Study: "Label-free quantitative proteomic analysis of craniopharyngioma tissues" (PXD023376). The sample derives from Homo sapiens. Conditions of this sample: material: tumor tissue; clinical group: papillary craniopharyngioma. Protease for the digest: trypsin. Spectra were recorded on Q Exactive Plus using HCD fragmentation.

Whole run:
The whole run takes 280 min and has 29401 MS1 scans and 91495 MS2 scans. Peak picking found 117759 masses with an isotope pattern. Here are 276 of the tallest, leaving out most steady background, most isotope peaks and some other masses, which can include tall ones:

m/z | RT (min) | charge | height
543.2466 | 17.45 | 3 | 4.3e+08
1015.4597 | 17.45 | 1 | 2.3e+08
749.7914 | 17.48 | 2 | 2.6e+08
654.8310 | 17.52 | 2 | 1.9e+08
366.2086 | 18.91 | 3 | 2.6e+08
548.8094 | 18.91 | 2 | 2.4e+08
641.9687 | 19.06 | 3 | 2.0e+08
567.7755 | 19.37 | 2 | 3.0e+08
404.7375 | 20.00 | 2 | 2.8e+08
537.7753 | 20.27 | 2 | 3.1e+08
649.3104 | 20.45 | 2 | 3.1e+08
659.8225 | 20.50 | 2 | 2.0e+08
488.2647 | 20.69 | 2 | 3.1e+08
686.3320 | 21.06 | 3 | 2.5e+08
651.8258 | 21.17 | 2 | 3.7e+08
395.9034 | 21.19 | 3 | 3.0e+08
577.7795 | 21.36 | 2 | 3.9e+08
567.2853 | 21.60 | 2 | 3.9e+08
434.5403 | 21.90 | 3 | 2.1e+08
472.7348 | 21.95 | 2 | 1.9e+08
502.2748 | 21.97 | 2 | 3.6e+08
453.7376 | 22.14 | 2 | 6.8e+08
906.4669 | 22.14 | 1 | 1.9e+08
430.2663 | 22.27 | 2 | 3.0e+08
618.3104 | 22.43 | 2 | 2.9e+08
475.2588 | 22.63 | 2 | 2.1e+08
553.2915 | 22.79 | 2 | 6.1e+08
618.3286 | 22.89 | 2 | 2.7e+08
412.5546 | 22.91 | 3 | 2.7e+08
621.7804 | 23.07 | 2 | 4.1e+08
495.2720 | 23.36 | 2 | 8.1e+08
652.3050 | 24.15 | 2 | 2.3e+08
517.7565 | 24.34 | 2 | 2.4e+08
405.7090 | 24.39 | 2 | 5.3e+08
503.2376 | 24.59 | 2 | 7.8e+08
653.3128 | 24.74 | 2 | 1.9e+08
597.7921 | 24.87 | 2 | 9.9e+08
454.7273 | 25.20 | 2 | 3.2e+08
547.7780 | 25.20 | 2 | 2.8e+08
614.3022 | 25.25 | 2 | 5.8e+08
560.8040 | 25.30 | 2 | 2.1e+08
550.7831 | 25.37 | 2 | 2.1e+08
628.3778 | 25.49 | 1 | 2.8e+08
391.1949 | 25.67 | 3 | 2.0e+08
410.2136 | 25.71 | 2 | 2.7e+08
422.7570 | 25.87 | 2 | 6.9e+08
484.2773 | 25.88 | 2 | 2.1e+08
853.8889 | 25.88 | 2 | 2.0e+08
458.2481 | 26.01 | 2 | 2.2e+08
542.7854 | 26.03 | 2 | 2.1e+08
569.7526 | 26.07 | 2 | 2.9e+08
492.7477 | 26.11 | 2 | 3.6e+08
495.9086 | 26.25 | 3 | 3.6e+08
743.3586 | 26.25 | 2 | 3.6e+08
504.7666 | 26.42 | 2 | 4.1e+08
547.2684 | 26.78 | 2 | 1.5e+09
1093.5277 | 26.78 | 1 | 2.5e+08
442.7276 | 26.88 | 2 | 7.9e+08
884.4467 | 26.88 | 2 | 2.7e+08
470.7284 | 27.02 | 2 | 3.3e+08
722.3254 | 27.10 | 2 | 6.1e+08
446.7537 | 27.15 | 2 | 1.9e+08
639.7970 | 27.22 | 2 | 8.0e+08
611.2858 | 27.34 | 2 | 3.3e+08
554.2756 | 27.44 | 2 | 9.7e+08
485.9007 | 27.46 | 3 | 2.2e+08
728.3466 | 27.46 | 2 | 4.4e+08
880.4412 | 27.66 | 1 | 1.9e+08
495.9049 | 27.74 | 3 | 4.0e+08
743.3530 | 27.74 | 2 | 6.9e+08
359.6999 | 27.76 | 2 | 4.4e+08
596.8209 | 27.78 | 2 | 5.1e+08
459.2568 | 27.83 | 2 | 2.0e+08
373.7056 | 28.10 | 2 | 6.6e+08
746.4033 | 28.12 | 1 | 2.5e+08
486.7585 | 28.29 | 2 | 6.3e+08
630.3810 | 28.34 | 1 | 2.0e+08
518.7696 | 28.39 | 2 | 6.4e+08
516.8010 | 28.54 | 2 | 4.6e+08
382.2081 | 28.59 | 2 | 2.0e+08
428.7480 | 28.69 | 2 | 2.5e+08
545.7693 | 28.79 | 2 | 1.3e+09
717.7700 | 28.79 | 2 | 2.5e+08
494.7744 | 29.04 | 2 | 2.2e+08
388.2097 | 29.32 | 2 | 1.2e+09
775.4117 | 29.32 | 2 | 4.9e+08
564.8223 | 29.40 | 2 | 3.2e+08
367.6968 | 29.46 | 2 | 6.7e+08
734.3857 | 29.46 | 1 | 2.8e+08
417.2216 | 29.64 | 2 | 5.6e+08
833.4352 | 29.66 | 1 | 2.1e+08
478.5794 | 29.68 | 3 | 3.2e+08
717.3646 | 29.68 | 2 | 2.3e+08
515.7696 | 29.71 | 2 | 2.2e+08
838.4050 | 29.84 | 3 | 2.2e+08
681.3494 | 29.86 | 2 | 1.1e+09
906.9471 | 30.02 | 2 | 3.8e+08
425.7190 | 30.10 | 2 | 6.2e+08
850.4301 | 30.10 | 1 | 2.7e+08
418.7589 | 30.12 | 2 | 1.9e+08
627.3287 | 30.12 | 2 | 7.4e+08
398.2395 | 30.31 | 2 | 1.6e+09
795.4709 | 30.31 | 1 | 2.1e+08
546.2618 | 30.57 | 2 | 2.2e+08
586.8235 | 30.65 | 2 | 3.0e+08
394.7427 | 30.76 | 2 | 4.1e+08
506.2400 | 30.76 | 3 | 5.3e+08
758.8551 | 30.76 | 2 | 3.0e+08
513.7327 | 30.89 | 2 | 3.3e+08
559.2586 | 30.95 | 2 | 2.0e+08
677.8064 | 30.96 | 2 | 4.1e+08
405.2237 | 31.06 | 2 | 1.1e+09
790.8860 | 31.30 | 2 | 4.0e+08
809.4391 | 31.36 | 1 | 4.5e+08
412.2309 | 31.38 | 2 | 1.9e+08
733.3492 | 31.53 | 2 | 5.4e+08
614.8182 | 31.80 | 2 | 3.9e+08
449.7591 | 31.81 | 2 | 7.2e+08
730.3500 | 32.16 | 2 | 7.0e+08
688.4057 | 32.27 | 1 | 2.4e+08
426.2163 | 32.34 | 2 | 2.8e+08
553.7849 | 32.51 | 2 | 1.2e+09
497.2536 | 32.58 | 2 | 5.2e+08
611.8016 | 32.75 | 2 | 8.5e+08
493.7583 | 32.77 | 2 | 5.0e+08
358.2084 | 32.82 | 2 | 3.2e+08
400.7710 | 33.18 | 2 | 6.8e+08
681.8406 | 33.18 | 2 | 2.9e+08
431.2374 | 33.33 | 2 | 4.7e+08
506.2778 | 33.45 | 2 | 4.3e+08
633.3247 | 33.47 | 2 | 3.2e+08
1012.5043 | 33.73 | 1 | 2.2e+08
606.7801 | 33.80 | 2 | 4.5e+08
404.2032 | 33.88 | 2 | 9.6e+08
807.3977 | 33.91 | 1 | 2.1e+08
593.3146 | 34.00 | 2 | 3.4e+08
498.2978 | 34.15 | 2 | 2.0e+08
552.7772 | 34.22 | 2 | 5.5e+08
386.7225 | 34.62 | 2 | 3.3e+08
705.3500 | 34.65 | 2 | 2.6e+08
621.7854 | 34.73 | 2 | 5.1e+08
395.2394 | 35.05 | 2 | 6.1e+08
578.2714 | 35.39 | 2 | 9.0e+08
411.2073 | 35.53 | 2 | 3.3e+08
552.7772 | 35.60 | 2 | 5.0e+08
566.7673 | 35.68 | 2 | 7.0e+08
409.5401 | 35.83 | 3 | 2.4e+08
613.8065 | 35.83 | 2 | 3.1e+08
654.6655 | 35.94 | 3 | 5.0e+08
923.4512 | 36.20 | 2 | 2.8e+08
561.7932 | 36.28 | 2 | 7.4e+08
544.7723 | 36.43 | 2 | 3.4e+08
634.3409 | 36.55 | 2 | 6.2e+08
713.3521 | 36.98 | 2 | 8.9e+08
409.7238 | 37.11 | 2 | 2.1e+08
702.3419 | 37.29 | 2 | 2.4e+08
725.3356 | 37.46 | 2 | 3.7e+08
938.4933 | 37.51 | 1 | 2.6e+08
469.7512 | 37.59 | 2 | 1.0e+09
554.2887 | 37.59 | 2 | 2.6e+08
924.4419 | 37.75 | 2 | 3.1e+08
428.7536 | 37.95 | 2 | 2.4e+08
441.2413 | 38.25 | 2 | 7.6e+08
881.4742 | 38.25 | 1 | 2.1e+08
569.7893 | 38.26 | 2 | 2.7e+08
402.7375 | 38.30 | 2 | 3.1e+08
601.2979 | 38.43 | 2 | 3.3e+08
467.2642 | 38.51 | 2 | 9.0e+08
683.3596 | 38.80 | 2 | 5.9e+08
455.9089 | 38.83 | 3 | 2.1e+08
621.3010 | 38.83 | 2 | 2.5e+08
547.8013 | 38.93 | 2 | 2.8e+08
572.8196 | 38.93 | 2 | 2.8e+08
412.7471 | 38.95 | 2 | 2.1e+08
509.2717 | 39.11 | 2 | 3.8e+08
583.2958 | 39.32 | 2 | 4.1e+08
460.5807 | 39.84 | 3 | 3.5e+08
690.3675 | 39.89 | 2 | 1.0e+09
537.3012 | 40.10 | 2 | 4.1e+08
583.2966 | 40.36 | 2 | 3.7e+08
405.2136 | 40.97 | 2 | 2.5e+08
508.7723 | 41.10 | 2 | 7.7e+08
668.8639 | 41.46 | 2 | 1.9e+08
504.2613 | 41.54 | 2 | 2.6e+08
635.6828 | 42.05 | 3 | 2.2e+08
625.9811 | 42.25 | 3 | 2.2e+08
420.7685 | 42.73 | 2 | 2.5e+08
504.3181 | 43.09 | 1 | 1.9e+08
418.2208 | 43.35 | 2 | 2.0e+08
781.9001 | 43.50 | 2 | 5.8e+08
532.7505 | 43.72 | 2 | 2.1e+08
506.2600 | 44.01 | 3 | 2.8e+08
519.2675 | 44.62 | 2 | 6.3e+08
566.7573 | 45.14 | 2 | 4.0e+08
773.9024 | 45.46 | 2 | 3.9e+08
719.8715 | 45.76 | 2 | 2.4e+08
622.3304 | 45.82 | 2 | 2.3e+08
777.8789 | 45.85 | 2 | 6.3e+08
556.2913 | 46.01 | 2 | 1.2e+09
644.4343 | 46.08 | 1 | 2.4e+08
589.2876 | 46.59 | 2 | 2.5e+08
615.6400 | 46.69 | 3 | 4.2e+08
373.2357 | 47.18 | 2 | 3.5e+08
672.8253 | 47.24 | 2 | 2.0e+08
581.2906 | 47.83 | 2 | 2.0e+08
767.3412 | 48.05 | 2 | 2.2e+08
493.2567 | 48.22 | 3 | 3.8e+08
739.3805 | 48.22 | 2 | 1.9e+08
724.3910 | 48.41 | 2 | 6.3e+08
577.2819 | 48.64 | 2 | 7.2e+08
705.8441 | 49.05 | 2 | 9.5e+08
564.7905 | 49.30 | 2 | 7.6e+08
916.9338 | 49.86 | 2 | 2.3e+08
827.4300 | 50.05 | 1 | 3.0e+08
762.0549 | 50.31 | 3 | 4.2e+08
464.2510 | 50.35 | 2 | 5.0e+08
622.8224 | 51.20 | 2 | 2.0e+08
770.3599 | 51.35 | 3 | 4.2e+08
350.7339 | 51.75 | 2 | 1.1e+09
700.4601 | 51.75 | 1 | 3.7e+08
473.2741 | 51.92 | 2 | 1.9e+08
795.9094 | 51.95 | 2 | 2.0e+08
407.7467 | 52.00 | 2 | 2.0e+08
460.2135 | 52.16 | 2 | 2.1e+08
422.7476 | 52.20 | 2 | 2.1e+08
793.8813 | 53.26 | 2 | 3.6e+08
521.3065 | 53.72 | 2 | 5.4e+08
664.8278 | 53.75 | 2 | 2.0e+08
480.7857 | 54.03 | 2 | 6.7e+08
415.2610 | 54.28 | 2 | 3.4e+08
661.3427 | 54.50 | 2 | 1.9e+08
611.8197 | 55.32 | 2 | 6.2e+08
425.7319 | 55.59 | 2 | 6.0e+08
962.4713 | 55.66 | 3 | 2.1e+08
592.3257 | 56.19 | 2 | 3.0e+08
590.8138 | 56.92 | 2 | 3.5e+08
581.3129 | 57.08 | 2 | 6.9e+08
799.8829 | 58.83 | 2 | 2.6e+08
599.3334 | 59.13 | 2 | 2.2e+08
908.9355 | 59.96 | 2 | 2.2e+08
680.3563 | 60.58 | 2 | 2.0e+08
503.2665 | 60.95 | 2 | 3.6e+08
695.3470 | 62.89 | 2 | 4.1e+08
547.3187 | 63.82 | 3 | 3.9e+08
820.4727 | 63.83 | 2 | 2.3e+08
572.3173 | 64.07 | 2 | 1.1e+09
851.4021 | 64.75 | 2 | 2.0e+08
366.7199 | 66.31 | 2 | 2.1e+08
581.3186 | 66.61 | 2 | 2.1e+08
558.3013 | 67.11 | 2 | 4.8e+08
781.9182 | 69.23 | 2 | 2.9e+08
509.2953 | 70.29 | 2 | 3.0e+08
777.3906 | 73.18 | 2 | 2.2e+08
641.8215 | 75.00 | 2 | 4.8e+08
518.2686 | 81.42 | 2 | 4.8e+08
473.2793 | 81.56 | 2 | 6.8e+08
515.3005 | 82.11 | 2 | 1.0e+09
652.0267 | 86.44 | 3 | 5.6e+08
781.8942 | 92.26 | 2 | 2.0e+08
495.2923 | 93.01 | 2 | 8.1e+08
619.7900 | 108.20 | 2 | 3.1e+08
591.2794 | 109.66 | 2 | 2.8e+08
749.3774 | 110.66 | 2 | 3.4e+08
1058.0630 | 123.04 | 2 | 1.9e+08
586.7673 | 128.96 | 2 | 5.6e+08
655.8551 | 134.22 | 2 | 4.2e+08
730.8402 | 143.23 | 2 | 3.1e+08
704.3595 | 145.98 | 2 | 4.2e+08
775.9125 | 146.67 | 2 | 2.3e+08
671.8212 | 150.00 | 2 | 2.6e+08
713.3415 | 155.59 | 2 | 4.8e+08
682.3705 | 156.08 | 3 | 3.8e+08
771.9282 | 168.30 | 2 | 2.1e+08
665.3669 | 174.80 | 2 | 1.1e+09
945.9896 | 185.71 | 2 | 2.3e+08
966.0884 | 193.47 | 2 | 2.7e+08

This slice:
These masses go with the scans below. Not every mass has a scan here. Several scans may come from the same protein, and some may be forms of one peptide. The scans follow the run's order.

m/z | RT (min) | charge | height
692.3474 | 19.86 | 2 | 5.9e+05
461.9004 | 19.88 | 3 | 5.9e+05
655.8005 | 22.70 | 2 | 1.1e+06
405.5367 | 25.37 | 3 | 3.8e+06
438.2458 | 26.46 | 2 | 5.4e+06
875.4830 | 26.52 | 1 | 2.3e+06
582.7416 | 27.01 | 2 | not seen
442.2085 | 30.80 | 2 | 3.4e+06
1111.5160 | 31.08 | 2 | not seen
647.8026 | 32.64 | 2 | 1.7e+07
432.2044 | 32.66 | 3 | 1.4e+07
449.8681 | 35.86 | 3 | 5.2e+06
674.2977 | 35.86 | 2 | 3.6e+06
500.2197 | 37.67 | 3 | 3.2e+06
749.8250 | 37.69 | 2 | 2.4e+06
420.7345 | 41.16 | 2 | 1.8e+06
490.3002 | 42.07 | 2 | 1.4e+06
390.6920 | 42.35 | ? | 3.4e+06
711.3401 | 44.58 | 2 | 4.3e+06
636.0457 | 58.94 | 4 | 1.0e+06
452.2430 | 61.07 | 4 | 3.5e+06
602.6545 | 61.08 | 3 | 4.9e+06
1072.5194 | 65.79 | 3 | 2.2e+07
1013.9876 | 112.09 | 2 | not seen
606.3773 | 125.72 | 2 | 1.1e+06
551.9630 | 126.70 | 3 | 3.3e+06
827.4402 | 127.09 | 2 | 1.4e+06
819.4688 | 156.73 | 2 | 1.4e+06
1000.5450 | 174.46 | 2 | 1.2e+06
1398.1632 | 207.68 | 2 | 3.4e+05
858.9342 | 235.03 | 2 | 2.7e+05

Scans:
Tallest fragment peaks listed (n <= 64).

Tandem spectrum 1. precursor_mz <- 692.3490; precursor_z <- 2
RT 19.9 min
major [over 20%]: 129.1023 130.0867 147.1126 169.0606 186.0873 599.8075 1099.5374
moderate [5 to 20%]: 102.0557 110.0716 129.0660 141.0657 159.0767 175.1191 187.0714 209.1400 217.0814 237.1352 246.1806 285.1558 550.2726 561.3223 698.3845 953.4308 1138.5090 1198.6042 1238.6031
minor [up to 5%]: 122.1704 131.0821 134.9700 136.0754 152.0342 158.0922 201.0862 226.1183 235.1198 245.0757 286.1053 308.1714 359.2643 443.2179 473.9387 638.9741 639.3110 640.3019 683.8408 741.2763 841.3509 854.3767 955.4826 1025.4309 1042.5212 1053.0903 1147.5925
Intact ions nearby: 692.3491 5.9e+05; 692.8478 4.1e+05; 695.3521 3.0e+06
What each peak is:
147.1126: y1
246.1806: y2
359.2643: y3
561.3223: y5
698.3845: y6
955.4826: y8
1042.5212: y9
1099.5374: y10
550.2726: y10++
1198.6042: y11
599.8075: y11++
186.0873: b2
285.1558: b3
1025.4309: b10
1138.5090: b11
129.1023: y1-H2O
130.0867: y1-NH3
169.0606: b2-NH3
158.0922: a2
683.8408: precursor-NH3++
217.0814: internal SE
102.0557: imm E
110.0716: imm H
Leading candidate: GQVGSEQHSDIVK
Assignment confidence: 99%
Other possibilities: none

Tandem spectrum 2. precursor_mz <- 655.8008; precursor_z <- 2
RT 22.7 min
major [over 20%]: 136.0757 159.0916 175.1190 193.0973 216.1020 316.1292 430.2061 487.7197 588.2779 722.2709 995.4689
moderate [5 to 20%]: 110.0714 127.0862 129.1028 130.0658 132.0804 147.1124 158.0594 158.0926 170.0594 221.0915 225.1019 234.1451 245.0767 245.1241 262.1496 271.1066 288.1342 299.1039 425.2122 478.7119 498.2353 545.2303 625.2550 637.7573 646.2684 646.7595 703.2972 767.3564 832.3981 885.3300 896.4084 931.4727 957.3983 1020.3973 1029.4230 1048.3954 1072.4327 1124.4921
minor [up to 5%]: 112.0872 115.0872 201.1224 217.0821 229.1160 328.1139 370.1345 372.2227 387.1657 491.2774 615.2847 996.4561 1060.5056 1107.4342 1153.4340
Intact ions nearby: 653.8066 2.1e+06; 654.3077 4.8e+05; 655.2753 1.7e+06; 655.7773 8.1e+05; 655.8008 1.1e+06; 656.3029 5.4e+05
What each peak is:
147.1124: y1
234.1451: y2
491.2774: y4
767.3564: y6
896.4084: y7
995.4689: y8
498.2353: y8++
1124.4921: y9
316.1292: b2
129.1028: y1-H2O
832.3981: y7-CH4SO
931.4727: y8-CH4SO
1060.5056: y9-CH4SO
288.1342: a2
159.0916: imm W
Leading candidate: WEVEEM(ox)KESK
Assignment confidence: 99%
Other possibilities: none
Probably mixed in: GYDDRDYYSR (2+), giving y1 175.1190, b2 221.0915, y2 262.1496, y3 425.2122, y4 588.2779, b6 722.2709, b7 885.3300, b8 1048.3954

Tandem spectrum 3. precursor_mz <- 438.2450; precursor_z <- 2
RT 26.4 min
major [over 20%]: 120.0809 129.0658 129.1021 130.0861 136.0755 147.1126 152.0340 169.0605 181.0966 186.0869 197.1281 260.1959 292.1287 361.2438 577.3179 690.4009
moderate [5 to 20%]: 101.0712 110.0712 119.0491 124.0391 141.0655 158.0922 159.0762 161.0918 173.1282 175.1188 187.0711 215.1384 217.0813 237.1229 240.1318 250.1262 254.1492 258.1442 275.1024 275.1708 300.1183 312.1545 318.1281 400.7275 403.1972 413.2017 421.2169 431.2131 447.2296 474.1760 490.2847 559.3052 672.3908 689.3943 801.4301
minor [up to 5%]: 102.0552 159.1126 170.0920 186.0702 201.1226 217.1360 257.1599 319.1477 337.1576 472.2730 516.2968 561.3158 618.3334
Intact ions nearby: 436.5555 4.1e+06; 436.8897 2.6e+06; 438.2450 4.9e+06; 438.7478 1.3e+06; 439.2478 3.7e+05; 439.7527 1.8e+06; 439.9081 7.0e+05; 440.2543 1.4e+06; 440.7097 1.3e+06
What each peak is:
147.1126: y1
260.1959: y2
361.2438: y3
490.2847: y4
577.3179: y5
690.4009: y6
186.0869: b2
129.1021: y1-H2O
130.0861: y1-NH3
472.2730: y4-H2O
559.3052: y5-H2O
672.3908: y6-H2O
801.4301: y7-NH3
400.7275: y7-H2O++
169.0605: b2-NH3
158.0922: a2
173.1282: internal IS-CO
197.1281: internal TL-H2O
201.1226: internal IS
215.1384: internal TL
217.0813: internal SE
300.1183: internal SET-H2O
318.1281: internal SET
431.2131: internal ISET
101.0712: imm Q
102.0552: imm E
Leading candidate: GQISETLK
Assignment confidence: 99%
Other possibilities: none

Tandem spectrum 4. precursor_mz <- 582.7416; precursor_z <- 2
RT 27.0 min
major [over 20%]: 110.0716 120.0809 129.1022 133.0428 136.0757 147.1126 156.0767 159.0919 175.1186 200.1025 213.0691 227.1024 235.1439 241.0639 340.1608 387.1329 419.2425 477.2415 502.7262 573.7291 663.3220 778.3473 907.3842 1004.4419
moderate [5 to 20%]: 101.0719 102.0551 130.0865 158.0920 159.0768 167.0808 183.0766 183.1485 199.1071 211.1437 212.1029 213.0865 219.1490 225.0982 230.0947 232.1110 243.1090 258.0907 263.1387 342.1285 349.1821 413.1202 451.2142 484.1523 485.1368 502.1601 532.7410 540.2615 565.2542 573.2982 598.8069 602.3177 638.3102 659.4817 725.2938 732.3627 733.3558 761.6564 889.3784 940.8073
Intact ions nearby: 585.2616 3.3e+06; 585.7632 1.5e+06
What each peak is:
175.1186: y1
349.1821: y3
477.2415: y5
663.3220: y6
778.3473: y7
907.3842: y8
1004.4419: y9
502.7262: y9++
258.0907: b2
387.1329: b3
502.1601: b4
158.0920: y1-NH3
889.3784: y8-H2O
484.1523: b4-H2O
133.0428: a1
230.0947: a2
573.7291: precursor-H2O++
159.0768: internal AS
199.1071: internal PE-CO
227.1024: internal PE
342.1285: internal PED
102.0551: imm E
159.0919: imm W
Leading candidate: C(cam)PEDWGASSR
Assignment confidence: 99%
Other possibilities: none

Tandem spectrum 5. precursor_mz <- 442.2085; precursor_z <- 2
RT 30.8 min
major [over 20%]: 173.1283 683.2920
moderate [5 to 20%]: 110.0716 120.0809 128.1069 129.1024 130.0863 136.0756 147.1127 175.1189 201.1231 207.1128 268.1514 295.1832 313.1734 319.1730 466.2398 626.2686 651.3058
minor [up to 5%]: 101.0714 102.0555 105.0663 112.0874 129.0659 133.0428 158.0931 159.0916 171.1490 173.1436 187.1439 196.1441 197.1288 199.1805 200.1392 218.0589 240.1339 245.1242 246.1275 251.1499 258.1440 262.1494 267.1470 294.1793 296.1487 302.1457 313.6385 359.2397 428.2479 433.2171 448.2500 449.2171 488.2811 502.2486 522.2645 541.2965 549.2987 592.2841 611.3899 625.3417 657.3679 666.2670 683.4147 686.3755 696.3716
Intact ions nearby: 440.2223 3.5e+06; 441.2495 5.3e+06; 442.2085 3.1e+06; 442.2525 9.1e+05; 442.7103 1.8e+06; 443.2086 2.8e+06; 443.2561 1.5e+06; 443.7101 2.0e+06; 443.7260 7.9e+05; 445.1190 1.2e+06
What each peak is:
175.1189: y1
262.1494: y2
319.1730: y3
466.2398: y4
626.2686: y5
313.6385: y5++
683.2920: y6
201.1231: b2
258.1440: b3
158.0931: y1-NH3
245.1242: y2-NH3
302.1457: y3-NH3
449.2171: y4-NH3
666.2670: y6-NH3
240.1339: b3-H2O
173.1283: a2
218.0589: internal GC(cam)
112.0874: imm R-NH3
120.0809: imm F
133.0428: imm C(cam)
Leading candidate: SIGC(cam)FGSR
Assignment confidence: 99%
Other possibilities: none

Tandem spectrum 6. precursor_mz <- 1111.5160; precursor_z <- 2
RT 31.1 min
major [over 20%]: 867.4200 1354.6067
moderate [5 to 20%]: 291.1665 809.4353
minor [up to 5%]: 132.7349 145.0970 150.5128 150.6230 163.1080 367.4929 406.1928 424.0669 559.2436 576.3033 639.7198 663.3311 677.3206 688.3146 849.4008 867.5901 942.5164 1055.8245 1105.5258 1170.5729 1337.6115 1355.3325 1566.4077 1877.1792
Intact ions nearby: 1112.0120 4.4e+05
What each peak is: nothing assigned
Leading candidate: no peptide assigned

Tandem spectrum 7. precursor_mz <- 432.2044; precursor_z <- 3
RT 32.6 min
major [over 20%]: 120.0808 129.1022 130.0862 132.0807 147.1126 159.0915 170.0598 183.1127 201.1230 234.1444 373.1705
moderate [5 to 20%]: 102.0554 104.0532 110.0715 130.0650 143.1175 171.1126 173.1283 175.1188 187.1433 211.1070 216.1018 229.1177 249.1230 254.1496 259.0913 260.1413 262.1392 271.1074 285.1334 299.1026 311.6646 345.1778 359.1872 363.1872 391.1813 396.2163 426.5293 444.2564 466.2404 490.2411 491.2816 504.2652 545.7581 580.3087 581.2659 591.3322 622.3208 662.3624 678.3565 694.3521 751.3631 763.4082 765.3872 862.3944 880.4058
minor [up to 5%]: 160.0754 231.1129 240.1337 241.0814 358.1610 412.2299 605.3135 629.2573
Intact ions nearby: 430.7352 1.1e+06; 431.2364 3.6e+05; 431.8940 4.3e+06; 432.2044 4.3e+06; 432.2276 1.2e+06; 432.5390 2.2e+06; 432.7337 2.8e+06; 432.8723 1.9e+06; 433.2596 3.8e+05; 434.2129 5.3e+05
Relative to scan 2, this peptide measures about 16.00 Da lighter. Recurring here: that scan's y1, y2 and y4. Moved by the same mass, divided by the ion's charge: scan 2's y6 to 751.3631, y7 to 880.4058, y8++ to 490.2411.
What each peak is:
147.1126: y1
234.1444: y2
363.1872: y3
491.2816: y4
622.3208: y5
311.6646: y5++
751.3631: y6
880.4058: y7
490.2411: y8++
129.1022: y1-H2O
130.0862: y1-NH3
345.1778: y3-H2O
862.3944: y7-H2O
545.7581: y9-H2O++
426.5293: precursor-NH3+++
358.1610: internal EVE
102.0554: imm E
104.0532: imm M
159.0915: imm W
Leading candidate: WEVEEMKESK
Assignment confidence: 99%
Other possibilities: none

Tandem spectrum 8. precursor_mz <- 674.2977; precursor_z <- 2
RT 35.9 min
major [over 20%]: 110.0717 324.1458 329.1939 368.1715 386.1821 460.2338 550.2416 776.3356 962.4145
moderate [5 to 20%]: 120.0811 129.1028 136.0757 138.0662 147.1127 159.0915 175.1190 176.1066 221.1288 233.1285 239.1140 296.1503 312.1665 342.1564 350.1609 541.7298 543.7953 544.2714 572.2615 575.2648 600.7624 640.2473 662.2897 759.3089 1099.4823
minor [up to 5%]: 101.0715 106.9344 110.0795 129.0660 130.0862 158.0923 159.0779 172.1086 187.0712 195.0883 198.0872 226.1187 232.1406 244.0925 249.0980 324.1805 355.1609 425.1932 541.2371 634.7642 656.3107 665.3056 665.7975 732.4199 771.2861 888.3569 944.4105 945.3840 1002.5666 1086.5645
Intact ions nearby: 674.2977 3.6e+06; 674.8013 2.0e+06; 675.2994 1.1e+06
What each peak is:
175.1190: y1
232.1406: y2
329.1939: y3
460.2338: y4
575.2648: y5
662.2897: y6
776.3356: y7
962.4145: y8
1099.4823: y9
550.2416: y9++
600.7624: y10++
386.1821: b3
572.2615: b4
888.3569: b7
158.0923: y1-NH3
312.1665: y3-NH3
759.3089: y7-NH3
944.4105: y8-H2O
945.3840: y8-NH3
541.2371: y9-H2O++
541.7298: y9-NH3++
368.1715: b3-H2O
221.1288: a2
239.1140: internal TH
296.1503: internal HW-CO
324.1458: internal HW
425.1932: internal THW
110.0717: imm H
120.0811: imm F
159.0915: imm W
Leading candidate: FTHWNSDMPGR
Assignment confidence: 99%
Other possibilities: none

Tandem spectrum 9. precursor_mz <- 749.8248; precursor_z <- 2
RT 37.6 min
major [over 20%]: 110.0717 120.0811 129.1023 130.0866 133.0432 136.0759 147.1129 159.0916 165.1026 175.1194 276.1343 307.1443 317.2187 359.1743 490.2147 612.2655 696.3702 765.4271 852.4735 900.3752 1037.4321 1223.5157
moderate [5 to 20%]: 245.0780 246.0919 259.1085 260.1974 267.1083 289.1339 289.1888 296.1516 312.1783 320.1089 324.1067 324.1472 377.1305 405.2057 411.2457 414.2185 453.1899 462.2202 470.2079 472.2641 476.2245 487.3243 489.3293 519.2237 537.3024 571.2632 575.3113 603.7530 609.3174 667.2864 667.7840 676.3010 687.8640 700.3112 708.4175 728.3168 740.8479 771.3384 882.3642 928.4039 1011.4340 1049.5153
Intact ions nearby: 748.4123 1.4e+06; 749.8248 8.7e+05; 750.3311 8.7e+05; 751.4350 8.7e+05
What each peak is:
147.1129: y1
307.1443: y2
470.2079: y3
571.2632: y4
771.3384: y6
900.3752: y7
1037.4321: y8
519.2237: y8++
1223.5157: y9
612.2655: y9++
676.3010: y10++
276.1343: b2
462.2202: b3
728.3168: b5
928.4039: b7
129.1023: y1-H2O
130.0866: y1-NH3
289.1339: y2-H2O
882.3642: y7-H2O
603.7530: y9-NH3++
667.2864: y10-H2O++
667.7840: y10-NH3++
259.1085: b2-NH3
1011.4340: b8-H2O
267.1083: internal HE
296.1516: internal WH-CO
324.1472: internal WH
453.1899: internal WHE
110.0717: imm H
120.0811: imm F
133.0432: imm C(cam)
136.0759: imm Y
159.0916: imm W
Leading candidate: FQWHEAETYC(cam)K
Assignment confidence: 99%
Other possibilities: none

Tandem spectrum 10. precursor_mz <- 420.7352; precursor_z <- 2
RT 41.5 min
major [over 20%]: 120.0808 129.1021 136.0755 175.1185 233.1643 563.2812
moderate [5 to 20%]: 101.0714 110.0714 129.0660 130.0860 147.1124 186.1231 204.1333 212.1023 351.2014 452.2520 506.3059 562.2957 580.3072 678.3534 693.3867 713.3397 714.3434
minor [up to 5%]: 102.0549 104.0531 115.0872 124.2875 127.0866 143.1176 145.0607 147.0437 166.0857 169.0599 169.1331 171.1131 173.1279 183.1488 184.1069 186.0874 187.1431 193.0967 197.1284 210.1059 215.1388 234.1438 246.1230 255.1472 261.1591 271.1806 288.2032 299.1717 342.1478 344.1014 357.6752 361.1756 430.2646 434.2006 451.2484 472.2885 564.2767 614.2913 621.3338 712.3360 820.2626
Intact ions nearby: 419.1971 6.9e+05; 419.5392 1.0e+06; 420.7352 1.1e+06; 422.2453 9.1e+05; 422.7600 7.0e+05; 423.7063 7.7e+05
What each peak is:
147.1124: y1
204.1333: y2
351.2014: y3
452.2520: y4
580.3072: y5
693.3867: y6
261.1591: b2
129.1021: y1-H2O
130.0860: y1-NH3
186.1231: y2-H2O
562.2957: y5-H2O
563.2812: y5-NH3
233.1643: a2
434.2006: internal QTFG
101.0714: imm Q
120.0808: imm F
Leading candidate: FIQTFGK
Assignment confidence: 99%
Other possibilities: none

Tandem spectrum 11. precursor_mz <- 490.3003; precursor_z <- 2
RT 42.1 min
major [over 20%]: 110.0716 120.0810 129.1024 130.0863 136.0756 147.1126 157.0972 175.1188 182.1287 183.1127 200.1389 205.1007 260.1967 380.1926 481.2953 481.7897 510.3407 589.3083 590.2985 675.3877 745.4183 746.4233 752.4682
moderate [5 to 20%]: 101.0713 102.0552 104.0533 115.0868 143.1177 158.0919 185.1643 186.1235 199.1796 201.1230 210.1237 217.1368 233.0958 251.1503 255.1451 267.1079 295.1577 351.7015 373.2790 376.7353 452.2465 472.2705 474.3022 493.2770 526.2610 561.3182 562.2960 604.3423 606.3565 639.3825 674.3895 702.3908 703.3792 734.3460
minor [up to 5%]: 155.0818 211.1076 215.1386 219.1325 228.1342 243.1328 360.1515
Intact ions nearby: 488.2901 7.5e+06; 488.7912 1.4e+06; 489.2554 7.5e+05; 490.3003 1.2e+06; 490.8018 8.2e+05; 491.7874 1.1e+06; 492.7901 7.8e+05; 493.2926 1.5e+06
What each peak is:
147.1126: y1
260.1967: y2
373.2790: y3
510.3407: y4
639.3825: y5
752.4682: y6
376.7353: y6++
228.1342: b2
129.1024: y1-H2O
130.0863: y1-NH3
210.1237: b2-H2O
211.1076: b2-NH3
452.2465: b4-H2O
589.3083: b5-H2O
590.2985: b5-NH3
295.1577: b5-H2O++
702.3908: b6-H2O
703.3792: b6-NH3
351.7015: b6-H2O++
101.0713: a1
200.1389: a2
481.2953: precursor-H2O++
481.7897: precursor-NH3++
380.1926: internal LEH
493.2770: internal LEHL
102.0552: imm E
110.0716: imm H
Leading candidate: QVLEHLLK
Assignment confidence: 99%
Other possibilities: none

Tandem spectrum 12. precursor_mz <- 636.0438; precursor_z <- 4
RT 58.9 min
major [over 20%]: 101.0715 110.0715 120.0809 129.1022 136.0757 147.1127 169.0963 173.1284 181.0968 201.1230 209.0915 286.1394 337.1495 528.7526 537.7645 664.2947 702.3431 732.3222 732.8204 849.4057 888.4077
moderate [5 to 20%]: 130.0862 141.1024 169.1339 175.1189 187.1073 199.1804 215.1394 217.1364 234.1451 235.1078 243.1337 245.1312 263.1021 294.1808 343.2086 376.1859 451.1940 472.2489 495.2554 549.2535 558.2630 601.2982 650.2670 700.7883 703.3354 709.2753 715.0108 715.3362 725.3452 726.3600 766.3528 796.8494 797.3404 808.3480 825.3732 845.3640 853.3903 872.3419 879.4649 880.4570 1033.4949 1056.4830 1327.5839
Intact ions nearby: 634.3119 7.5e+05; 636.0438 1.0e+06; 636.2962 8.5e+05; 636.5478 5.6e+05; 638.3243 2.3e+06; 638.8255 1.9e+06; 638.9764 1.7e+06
What each peak is:
175.1189: y1
343.2086: y3
472.2489: y4
601.2982: y5
702.3431: y6
849.4057: y7
558.2630: y9++
1327.5839: y11
664.2947: y11++
715.0108: y18+++
549.2535: y9-H2O++
209.0915: b2-H2O
1033.4949: b10-H2O
101.0715: imm Q
110.0715: imm H
120.0809: imm F
136.0757: imm Y
Leading candidate: EPGDQRPLGTYPDEHFTEEAPR
Assignment confidence: 90%
Other possibilities: none

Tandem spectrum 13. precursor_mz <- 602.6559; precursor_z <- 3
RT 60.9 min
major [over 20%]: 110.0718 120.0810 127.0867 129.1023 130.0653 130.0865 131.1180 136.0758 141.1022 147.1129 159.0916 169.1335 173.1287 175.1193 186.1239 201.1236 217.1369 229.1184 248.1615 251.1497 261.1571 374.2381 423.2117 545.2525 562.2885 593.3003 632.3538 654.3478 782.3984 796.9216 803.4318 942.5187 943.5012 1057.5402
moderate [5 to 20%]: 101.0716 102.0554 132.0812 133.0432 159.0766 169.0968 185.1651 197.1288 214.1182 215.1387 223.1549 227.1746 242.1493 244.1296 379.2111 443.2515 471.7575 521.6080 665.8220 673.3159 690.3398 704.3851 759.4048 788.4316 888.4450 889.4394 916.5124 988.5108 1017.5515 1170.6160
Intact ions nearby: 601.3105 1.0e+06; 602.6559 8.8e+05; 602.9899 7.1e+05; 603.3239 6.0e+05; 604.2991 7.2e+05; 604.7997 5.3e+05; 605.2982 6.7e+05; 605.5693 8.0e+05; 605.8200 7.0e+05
What each peak is:
147.1129: y1
632.3538: y5
443.2515: y8++
942.5187: y9
471.7575: y9++
1057.5402: y10
1170.6160: y11
654.3478: y12++
796.9216: y14++
214.1182: b2
129.1023: y1-H2O
130.0865: y1-NH3
186.1239: a2
423.2117: internal WVH
110.0718: imm H
159.0916: imm W
Leading candidate: NVWVHLDGPGVTRPMK
Assignment confidence: 99%
Other possibilities: none

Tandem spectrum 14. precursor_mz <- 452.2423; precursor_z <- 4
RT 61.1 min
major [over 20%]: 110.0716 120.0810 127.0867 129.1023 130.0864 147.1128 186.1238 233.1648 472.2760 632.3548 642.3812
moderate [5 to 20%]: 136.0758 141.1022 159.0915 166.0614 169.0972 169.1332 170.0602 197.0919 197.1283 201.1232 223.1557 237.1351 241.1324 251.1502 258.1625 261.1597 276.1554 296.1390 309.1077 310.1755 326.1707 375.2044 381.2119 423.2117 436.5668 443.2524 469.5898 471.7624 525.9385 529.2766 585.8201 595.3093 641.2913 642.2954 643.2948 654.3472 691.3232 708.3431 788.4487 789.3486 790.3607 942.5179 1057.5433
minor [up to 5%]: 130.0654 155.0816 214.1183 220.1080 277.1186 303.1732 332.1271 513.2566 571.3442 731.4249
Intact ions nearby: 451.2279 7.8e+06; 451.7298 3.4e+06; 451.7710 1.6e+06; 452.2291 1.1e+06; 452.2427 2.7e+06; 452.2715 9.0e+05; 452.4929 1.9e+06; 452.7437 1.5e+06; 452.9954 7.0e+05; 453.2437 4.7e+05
The same neutral mass as scan 13, in a different charge state and at about the same time. The peaks in common include scan 13's b2, y1, y5, y8++, y9, y9++, y10 and y12++.
What each peak is:
147.1128: y1
375.2044: y3
632.3548: y5
731.4249: y6
788.4487: y7
443.2524: y8++
942.5179: y9
471.7624: y9++
1057.5433: y10
529.2766: y10++
585.8201: y11++
654.3472: y12++
436.5668: y12+++
469.5898: y13+++
214.1183: b2
129.1023: y1-H2O
130.0864: y1-NH3
197.0919: b2-NH3
186.1238: a2
423.2117: internal WVH
110.0716: imm H
159.0915: imm W
Leading candidate: NVWVHLDGPGVTRPMK
Assignment confidence: 99%
Other possibilities: none

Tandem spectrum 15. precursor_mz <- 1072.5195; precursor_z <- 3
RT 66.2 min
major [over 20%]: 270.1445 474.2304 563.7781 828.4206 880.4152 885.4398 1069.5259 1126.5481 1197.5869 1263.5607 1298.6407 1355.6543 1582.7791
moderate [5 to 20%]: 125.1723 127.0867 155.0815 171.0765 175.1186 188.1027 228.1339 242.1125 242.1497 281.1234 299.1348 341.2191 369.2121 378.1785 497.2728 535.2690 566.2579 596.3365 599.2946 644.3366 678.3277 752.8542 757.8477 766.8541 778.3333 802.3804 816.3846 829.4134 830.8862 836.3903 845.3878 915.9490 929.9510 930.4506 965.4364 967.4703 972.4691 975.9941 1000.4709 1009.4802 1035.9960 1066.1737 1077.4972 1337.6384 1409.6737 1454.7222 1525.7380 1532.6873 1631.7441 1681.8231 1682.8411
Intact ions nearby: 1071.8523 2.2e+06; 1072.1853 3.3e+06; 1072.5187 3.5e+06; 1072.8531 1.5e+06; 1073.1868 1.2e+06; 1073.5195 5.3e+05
What each peak is:
175.1186: y1
845.3878: y8
1263.5607: y12
1355.6543: y25-H2O++
1000.4709: b8-NH3
Leading candidate: PFKDEFRPNLSHTGRGILSM(ox)ANSGPNSNR
Assignment confidence: 35%
Other possibilities: none

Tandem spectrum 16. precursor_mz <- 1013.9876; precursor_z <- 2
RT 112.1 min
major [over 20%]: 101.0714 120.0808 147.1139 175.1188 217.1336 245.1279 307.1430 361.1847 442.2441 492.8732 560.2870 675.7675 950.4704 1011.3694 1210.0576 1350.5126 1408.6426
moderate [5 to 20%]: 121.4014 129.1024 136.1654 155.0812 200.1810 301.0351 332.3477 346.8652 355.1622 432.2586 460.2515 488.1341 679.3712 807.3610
What each peak is: nothing assigned
Leading candidate: none found

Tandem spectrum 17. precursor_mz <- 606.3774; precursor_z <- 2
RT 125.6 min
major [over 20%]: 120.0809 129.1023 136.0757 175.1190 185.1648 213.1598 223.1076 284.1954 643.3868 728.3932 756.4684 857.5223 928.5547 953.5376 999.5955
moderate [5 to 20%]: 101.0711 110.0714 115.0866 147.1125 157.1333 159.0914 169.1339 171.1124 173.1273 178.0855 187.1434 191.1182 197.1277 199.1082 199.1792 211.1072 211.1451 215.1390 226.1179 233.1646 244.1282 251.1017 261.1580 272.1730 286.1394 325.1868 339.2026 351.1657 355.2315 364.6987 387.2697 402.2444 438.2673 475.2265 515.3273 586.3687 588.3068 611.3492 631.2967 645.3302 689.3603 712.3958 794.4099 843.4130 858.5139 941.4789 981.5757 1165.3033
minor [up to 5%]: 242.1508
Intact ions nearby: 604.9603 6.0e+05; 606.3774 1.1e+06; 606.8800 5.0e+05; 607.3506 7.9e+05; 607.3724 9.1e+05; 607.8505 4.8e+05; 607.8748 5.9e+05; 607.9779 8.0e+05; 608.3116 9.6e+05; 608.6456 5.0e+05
What each peak is:
175.1190: y1
402.2444: y3
515.3273: y4
586.3687: y5
643.3868: y6
756.4684: y7
857.5223: y8
928.5547: y9
999.5955: y10
213.1598: b2
284.1954: b3
355.2315: b4
981.5757: y10-H2O
438.2673: b5-H2O
185.1648: a2
171.1124: internal VA
187.1434: internal TL-CO
197.1277: internal TL-H2O
215.1390: internal TL
226.1179: internal AAT-H2O
242.1508: internal VAA
244.1282: internal AAT
Leading candidate: LVAATLGAILNR
Assignment confidence: 99%
Other possibilities: none

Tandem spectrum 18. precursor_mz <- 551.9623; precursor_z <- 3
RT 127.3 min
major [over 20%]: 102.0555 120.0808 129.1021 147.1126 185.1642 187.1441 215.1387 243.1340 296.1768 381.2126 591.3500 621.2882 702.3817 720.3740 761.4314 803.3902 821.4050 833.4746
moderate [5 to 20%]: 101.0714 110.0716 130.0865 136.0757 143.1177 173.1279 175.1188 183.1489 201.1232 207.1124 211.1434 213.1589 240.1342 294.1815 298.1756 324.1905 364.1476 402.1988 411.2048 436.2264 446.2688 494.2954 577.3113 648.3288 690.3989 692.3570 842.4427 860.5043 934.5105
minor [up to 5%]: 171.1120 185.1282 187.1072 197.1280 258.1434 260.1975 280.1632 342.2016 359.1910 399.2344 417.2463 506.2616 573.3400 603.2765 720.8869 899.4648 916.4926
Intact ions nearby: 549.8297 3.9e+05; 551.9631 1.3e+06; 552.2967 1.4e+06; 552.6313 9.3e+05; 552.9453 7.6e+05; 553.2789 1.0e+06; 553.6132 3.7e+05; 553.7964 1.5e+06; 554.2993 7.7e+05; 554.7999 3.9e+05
What each peak is:
147.1126: y1
294.1815: y2
381.2126: y3
494.2954: y4
591.3500: y5
296.1768: y5++
833.4746: y7
417.2463: y7++
934.5105: y8
258.1434: b2
359.1910: b3
506.2616: b4
621.2882: b5
821.4050: b7
411.2048: b7++
129.1021: y1-H2O
130.0865: y1-NH3
573.3400: y5-H2O
702.3817: y6-H2O
240.1342: b2-H2O
603.2765: b5-H2O
803.3902: b7-H2O
402.1988: b7-H2O++
173.1279: internal VT-CO
183.1489: internal PL-CO
187.1441: internal TL-CO
197.1280: internal TL-H2O
201.1232: internal VT
211.1434: internal PL
215.1387: internal TL
243.1340: internal LE
280.1632: internal PLS-H2O
298.1756: internal PLS
364.1476: internal TFD
102.0555: imm E
120.0808: imm F
Leading candidate: KETFDVTLEPLSFK
Assignment confidence: 99%
Other possibilities: none

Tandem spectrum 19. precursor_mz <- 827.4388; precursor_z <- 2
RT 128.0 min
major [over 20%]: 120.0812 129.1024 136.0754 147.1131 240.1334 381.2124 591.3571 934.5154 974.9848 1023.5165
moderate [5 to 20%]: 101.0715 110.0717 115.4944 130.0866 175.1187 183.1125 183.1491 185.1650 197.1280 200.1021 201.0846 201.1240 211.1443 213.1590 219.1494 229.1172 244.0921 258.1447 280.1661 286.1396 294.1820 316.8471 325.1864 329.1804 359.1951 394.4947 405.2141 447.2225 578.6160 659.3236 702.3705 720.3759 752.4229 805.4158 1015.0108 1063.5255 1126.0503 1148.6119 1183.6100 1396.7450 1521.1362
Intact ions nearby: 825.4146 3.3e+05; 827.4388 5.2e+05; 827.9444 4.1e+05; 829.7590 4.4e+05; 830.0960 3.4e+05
Same neutral mass as scan 18, in a different charge state. Shared peaks include that scan's b2, b3, y1, y2, y3, y5 and y8.
What each peak is:
147.1131: y1
294.1820: y2
381.2124: y3
591.3571: y5
934.5154: y8
1148.6119: y10
1396.7450: y12
258.1447: b2
359.1951: b3
1063.5255: b9
129.1024: y1-H2O
130.0866: y1-NH3
702.3705: y6-H2O
240.1334: b2-H2O
183.1125: internal VT-H2O
183.1491: internal PL-CO
201.1240: internal VT
211.1443: internal PL
120.0812: imm F
Leading candidate: KETFDVTLEPLSFK
Assignment confidence: 99%
Other possibilities: none

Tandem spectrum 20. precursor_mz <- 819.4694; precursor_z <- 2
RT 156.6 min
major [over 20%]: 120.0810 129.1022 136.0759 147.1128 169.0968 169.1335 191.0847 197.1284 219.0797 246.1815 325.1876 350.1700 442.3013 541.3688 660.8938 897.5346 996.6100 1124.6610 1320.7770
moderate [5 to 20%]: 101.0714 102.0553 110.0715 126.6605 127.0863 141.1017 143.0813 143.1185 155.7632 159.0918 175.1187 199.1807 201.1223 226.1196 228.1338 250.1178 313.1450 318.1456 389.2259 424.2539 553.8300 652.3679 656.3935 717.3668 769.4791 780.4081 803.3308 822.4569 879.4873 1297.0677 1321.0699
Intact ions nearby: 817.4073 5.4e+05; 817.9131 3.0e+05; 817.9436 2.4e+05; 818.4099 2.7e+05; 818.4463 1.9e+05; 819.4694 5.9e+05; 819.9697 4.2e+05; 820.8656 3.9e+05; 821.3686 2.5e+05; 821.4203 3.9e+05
What each peak is:
147.1128: y1
246.1815: y2
442.3013: y4
541.3688: y5
656.3935: y6
769.4791: y7
897.5346: y8
996.6100: y9
1124.6610: y10
1320.7770: y12
660.8938: y12++
219.0797: b2
318.1456: b3
129.1022: y1-H2O
553.8300: y10-H2O++
191.0847: a2
169.1335: internal VP-CO
197.1284: internal VP
228.1338: internal VQ
325.1876: internal PVQ
424.2539: internal VPVQ
101.0714: imm Q
Leading candidate: SMVPVQVQLDVPVVK
Assignment confidence: 99%
Other possibilities: none

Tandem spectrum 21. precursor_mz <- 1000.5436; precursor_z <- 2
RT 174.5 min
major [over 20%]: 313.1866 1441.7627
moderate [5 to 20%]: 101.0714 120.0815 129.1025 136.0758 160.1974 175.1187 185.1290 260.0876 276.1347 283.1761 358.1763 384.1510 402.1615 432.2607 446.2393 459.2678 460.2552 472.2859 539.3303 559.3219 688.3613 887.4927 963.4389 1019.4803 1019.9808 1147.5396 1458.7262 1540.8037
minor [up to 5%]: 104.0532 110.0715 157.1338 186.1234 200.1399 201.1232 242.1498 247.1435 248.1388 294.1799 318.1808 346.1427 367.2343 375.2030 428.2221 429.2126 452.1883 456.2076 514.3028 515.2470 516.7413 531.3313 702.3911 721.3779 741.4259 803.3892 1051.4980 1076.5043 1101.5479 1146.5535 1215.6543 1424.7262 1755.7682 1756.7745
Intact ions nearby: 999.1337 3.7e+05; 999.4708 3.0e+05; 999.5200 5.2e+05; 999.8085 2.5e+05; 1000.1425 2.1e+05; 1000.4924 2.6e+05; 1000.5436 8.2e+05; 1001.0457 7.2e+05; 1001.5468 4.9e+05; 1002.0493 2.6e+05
What each peak is:
175.1187: y1
459.2678: y4
887.4927: y8
1215.6543: y11
1441.7627: y13
721.3779: y13++
185.1290: b2
313.1866: b3
460.2552: b4
559.3219: b5
1424.7262: y13-NH3
157.1338: a2
432.2607: a4
531.3313: a5
201.1232: internal SL
242.1498: internal LQ
247.1435: internal FV
248.1388: internal QF-CO
276.1347: internal QF
375.2030: internal QFV
456.2076: internal PETQ
101.0714: imm Q
120.0815: imm F
Leading candidate: ALQFVPETQVSLLDNGLR
Assignment confidence: 90%
Other possibilities: none

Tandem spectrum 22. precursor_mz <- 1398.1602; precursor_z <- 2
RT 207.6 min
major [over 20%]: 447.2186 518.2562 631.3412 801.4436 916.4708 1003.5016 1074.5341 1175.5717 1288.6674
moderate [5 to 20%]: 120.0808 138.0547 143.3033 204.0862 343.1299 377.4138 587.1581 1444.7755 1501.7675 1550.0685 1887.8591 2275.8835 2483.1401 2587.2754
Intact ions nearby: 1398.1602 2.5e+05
What each peak is:
801.4436: y8
916.4708: y9
Leading candidate: SC(cam)YSSLHPTSSSIDLELDKPIAATSN picked at isotope +2
Assignment confidence: 60%
Other possibilities: none

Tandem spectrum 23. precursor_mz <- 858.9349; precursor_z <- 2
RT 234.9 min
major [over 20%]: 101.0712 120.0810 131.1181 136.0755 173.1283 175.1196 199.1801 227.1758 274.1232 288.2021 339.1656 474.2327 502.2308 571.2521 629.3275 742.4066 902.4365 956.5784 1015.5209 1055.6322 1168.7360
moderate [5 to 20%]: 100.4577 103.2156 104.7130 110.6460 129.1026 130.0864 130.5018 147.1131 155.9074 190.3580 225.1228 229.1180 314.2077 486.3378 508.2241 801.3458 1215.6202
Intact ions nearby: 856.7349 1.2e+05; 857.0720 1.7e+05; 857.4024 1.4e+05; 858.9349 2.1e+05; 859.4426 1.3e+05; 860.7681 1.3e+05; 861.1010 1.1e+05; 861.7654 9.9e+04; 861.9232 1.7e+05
What each peak is:
175.1196: y1
288.2021: y2
629.3275: y5
742.4066: y6
902.4365: y7
1015.5209: y8
225.1228: b2
339.1656: b3
502.2308: b4
571.2521: b5-H2O
474.2327: a4
199.1801: internal LL-CO
227.1758: internal LL
229.1180: internal DI
274.1232: internal LC(cam)
314.2077: internal SLL
101.0712: imm Q
136.0755: imm Y
Leading candidate: (pyro)-QLNYSLLC(cam)LPEDIR
Assignment confidence: 99%
Other possibilities: none

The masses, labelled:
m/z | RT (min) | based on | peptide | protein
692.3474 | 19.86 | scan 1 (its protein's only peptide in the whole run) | GQVGSEQHSDIVK | VSIG4 (rests on one peptide)
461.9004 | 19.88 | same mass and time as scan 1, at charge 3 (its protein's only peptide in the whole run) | GQVGSEQHSDIVK | VSIG4 (rests on one peptide)
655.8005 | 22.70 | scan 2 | WEVEEM(ox)KESK | CANX
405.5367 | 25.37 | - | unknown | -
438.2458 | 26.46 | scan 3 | GQISETLK | HK1
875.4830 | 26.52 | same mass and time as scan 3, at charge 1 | GQISETLK | HK1
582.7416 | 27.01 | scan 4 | C(cam)PEDWGASSR | MRC1
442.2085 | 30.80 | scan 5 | SIGC(cam)FGSR | PKP2
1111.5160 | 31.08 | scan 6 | unknown | -
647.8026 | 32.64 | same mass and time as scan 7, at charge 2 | WEVEEMKESK | CANX
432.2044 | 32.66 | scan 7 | WEVEEMKESK | CANX
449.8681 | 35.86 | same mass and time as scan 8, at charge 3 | FTHWNSDMPGR | MRC1
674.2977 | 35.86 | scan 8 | FTHWNSDMPGR | MRC1
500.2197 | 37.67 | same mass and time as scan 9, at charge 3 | FQWHEAETYC(cam)K | MRC1
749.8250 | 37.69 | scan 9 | FQWHEAETYC(cam)K | MRC1
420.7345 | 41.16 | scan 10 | FIQTFGK | PRKDC
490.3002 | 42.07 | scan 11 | QVLEHLLK | SNF8
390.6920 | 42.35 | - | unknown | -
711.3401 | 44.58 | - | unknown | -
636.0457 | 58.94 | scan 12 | EPGDQRPLGTYPDEHFTEEAPR | ALOX15B
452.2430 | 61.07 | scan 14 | NVWVHLDGPGVTRPMK | F13A1
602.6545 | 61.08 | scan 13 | NVWVHLDGPGVTRPMK | F13A1
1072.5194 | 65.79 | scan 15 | PFKDEFRPNLSHTGRGILSM(ox)ANSGPNSNR (only a guess) | -
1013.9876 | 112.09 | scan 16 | unknown | -
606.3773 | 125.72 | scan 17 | LVAATLGAILNR | HK1
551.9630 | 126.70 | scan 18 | KETFDVTLEPLSFK | F13A1
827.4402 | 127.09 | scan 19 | KETFDVTLEPLSFK | F13A1
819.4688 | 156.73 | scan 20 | SMVPVQVQLDVPVVK | RCC1
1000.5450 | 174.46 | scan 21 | ALQFVPETQVSLLDNGLR | UQCRC1
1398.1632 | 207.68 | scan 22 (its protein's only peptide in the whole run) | SC(cam)YSSLHPTSSSIDLELDKPIAATSN picked at isotope +2 (uncertain) | MTMR3, if the peptide is right (rests on one peptide)
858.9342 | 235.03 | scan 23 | (pyro)-QLNYSLLC(cam)LPEDIR | ALOX15B

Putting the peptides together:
- Scans 3 and 17: 2 peptides of Hexokinase-1 (HK1, P19367). These scans cover residues 385-396 and 770-777 of its 917 residues.
- Scans 4, 8 and 9: 3 peptides of Macrophage mannose receptor 1 (MRC1, P22897). These scans cover residues 586-596, 646-655 and 1114-1124 of its 1456 residues.
- Scans 12 and 23: 2 peptides of Polyunsaturated fatty acid lipoxygenase ALOX15B (ALOX15B, O15296). These scans cover residues 448-461 and 613-634 of its 676 residues.
- Scans 13, 14, 18 and 19: 2 peptides of Coagulation factor XIII A chain (F13A1, P00488). These scans cover residues 571-584 and 663-678 of its 732 residues.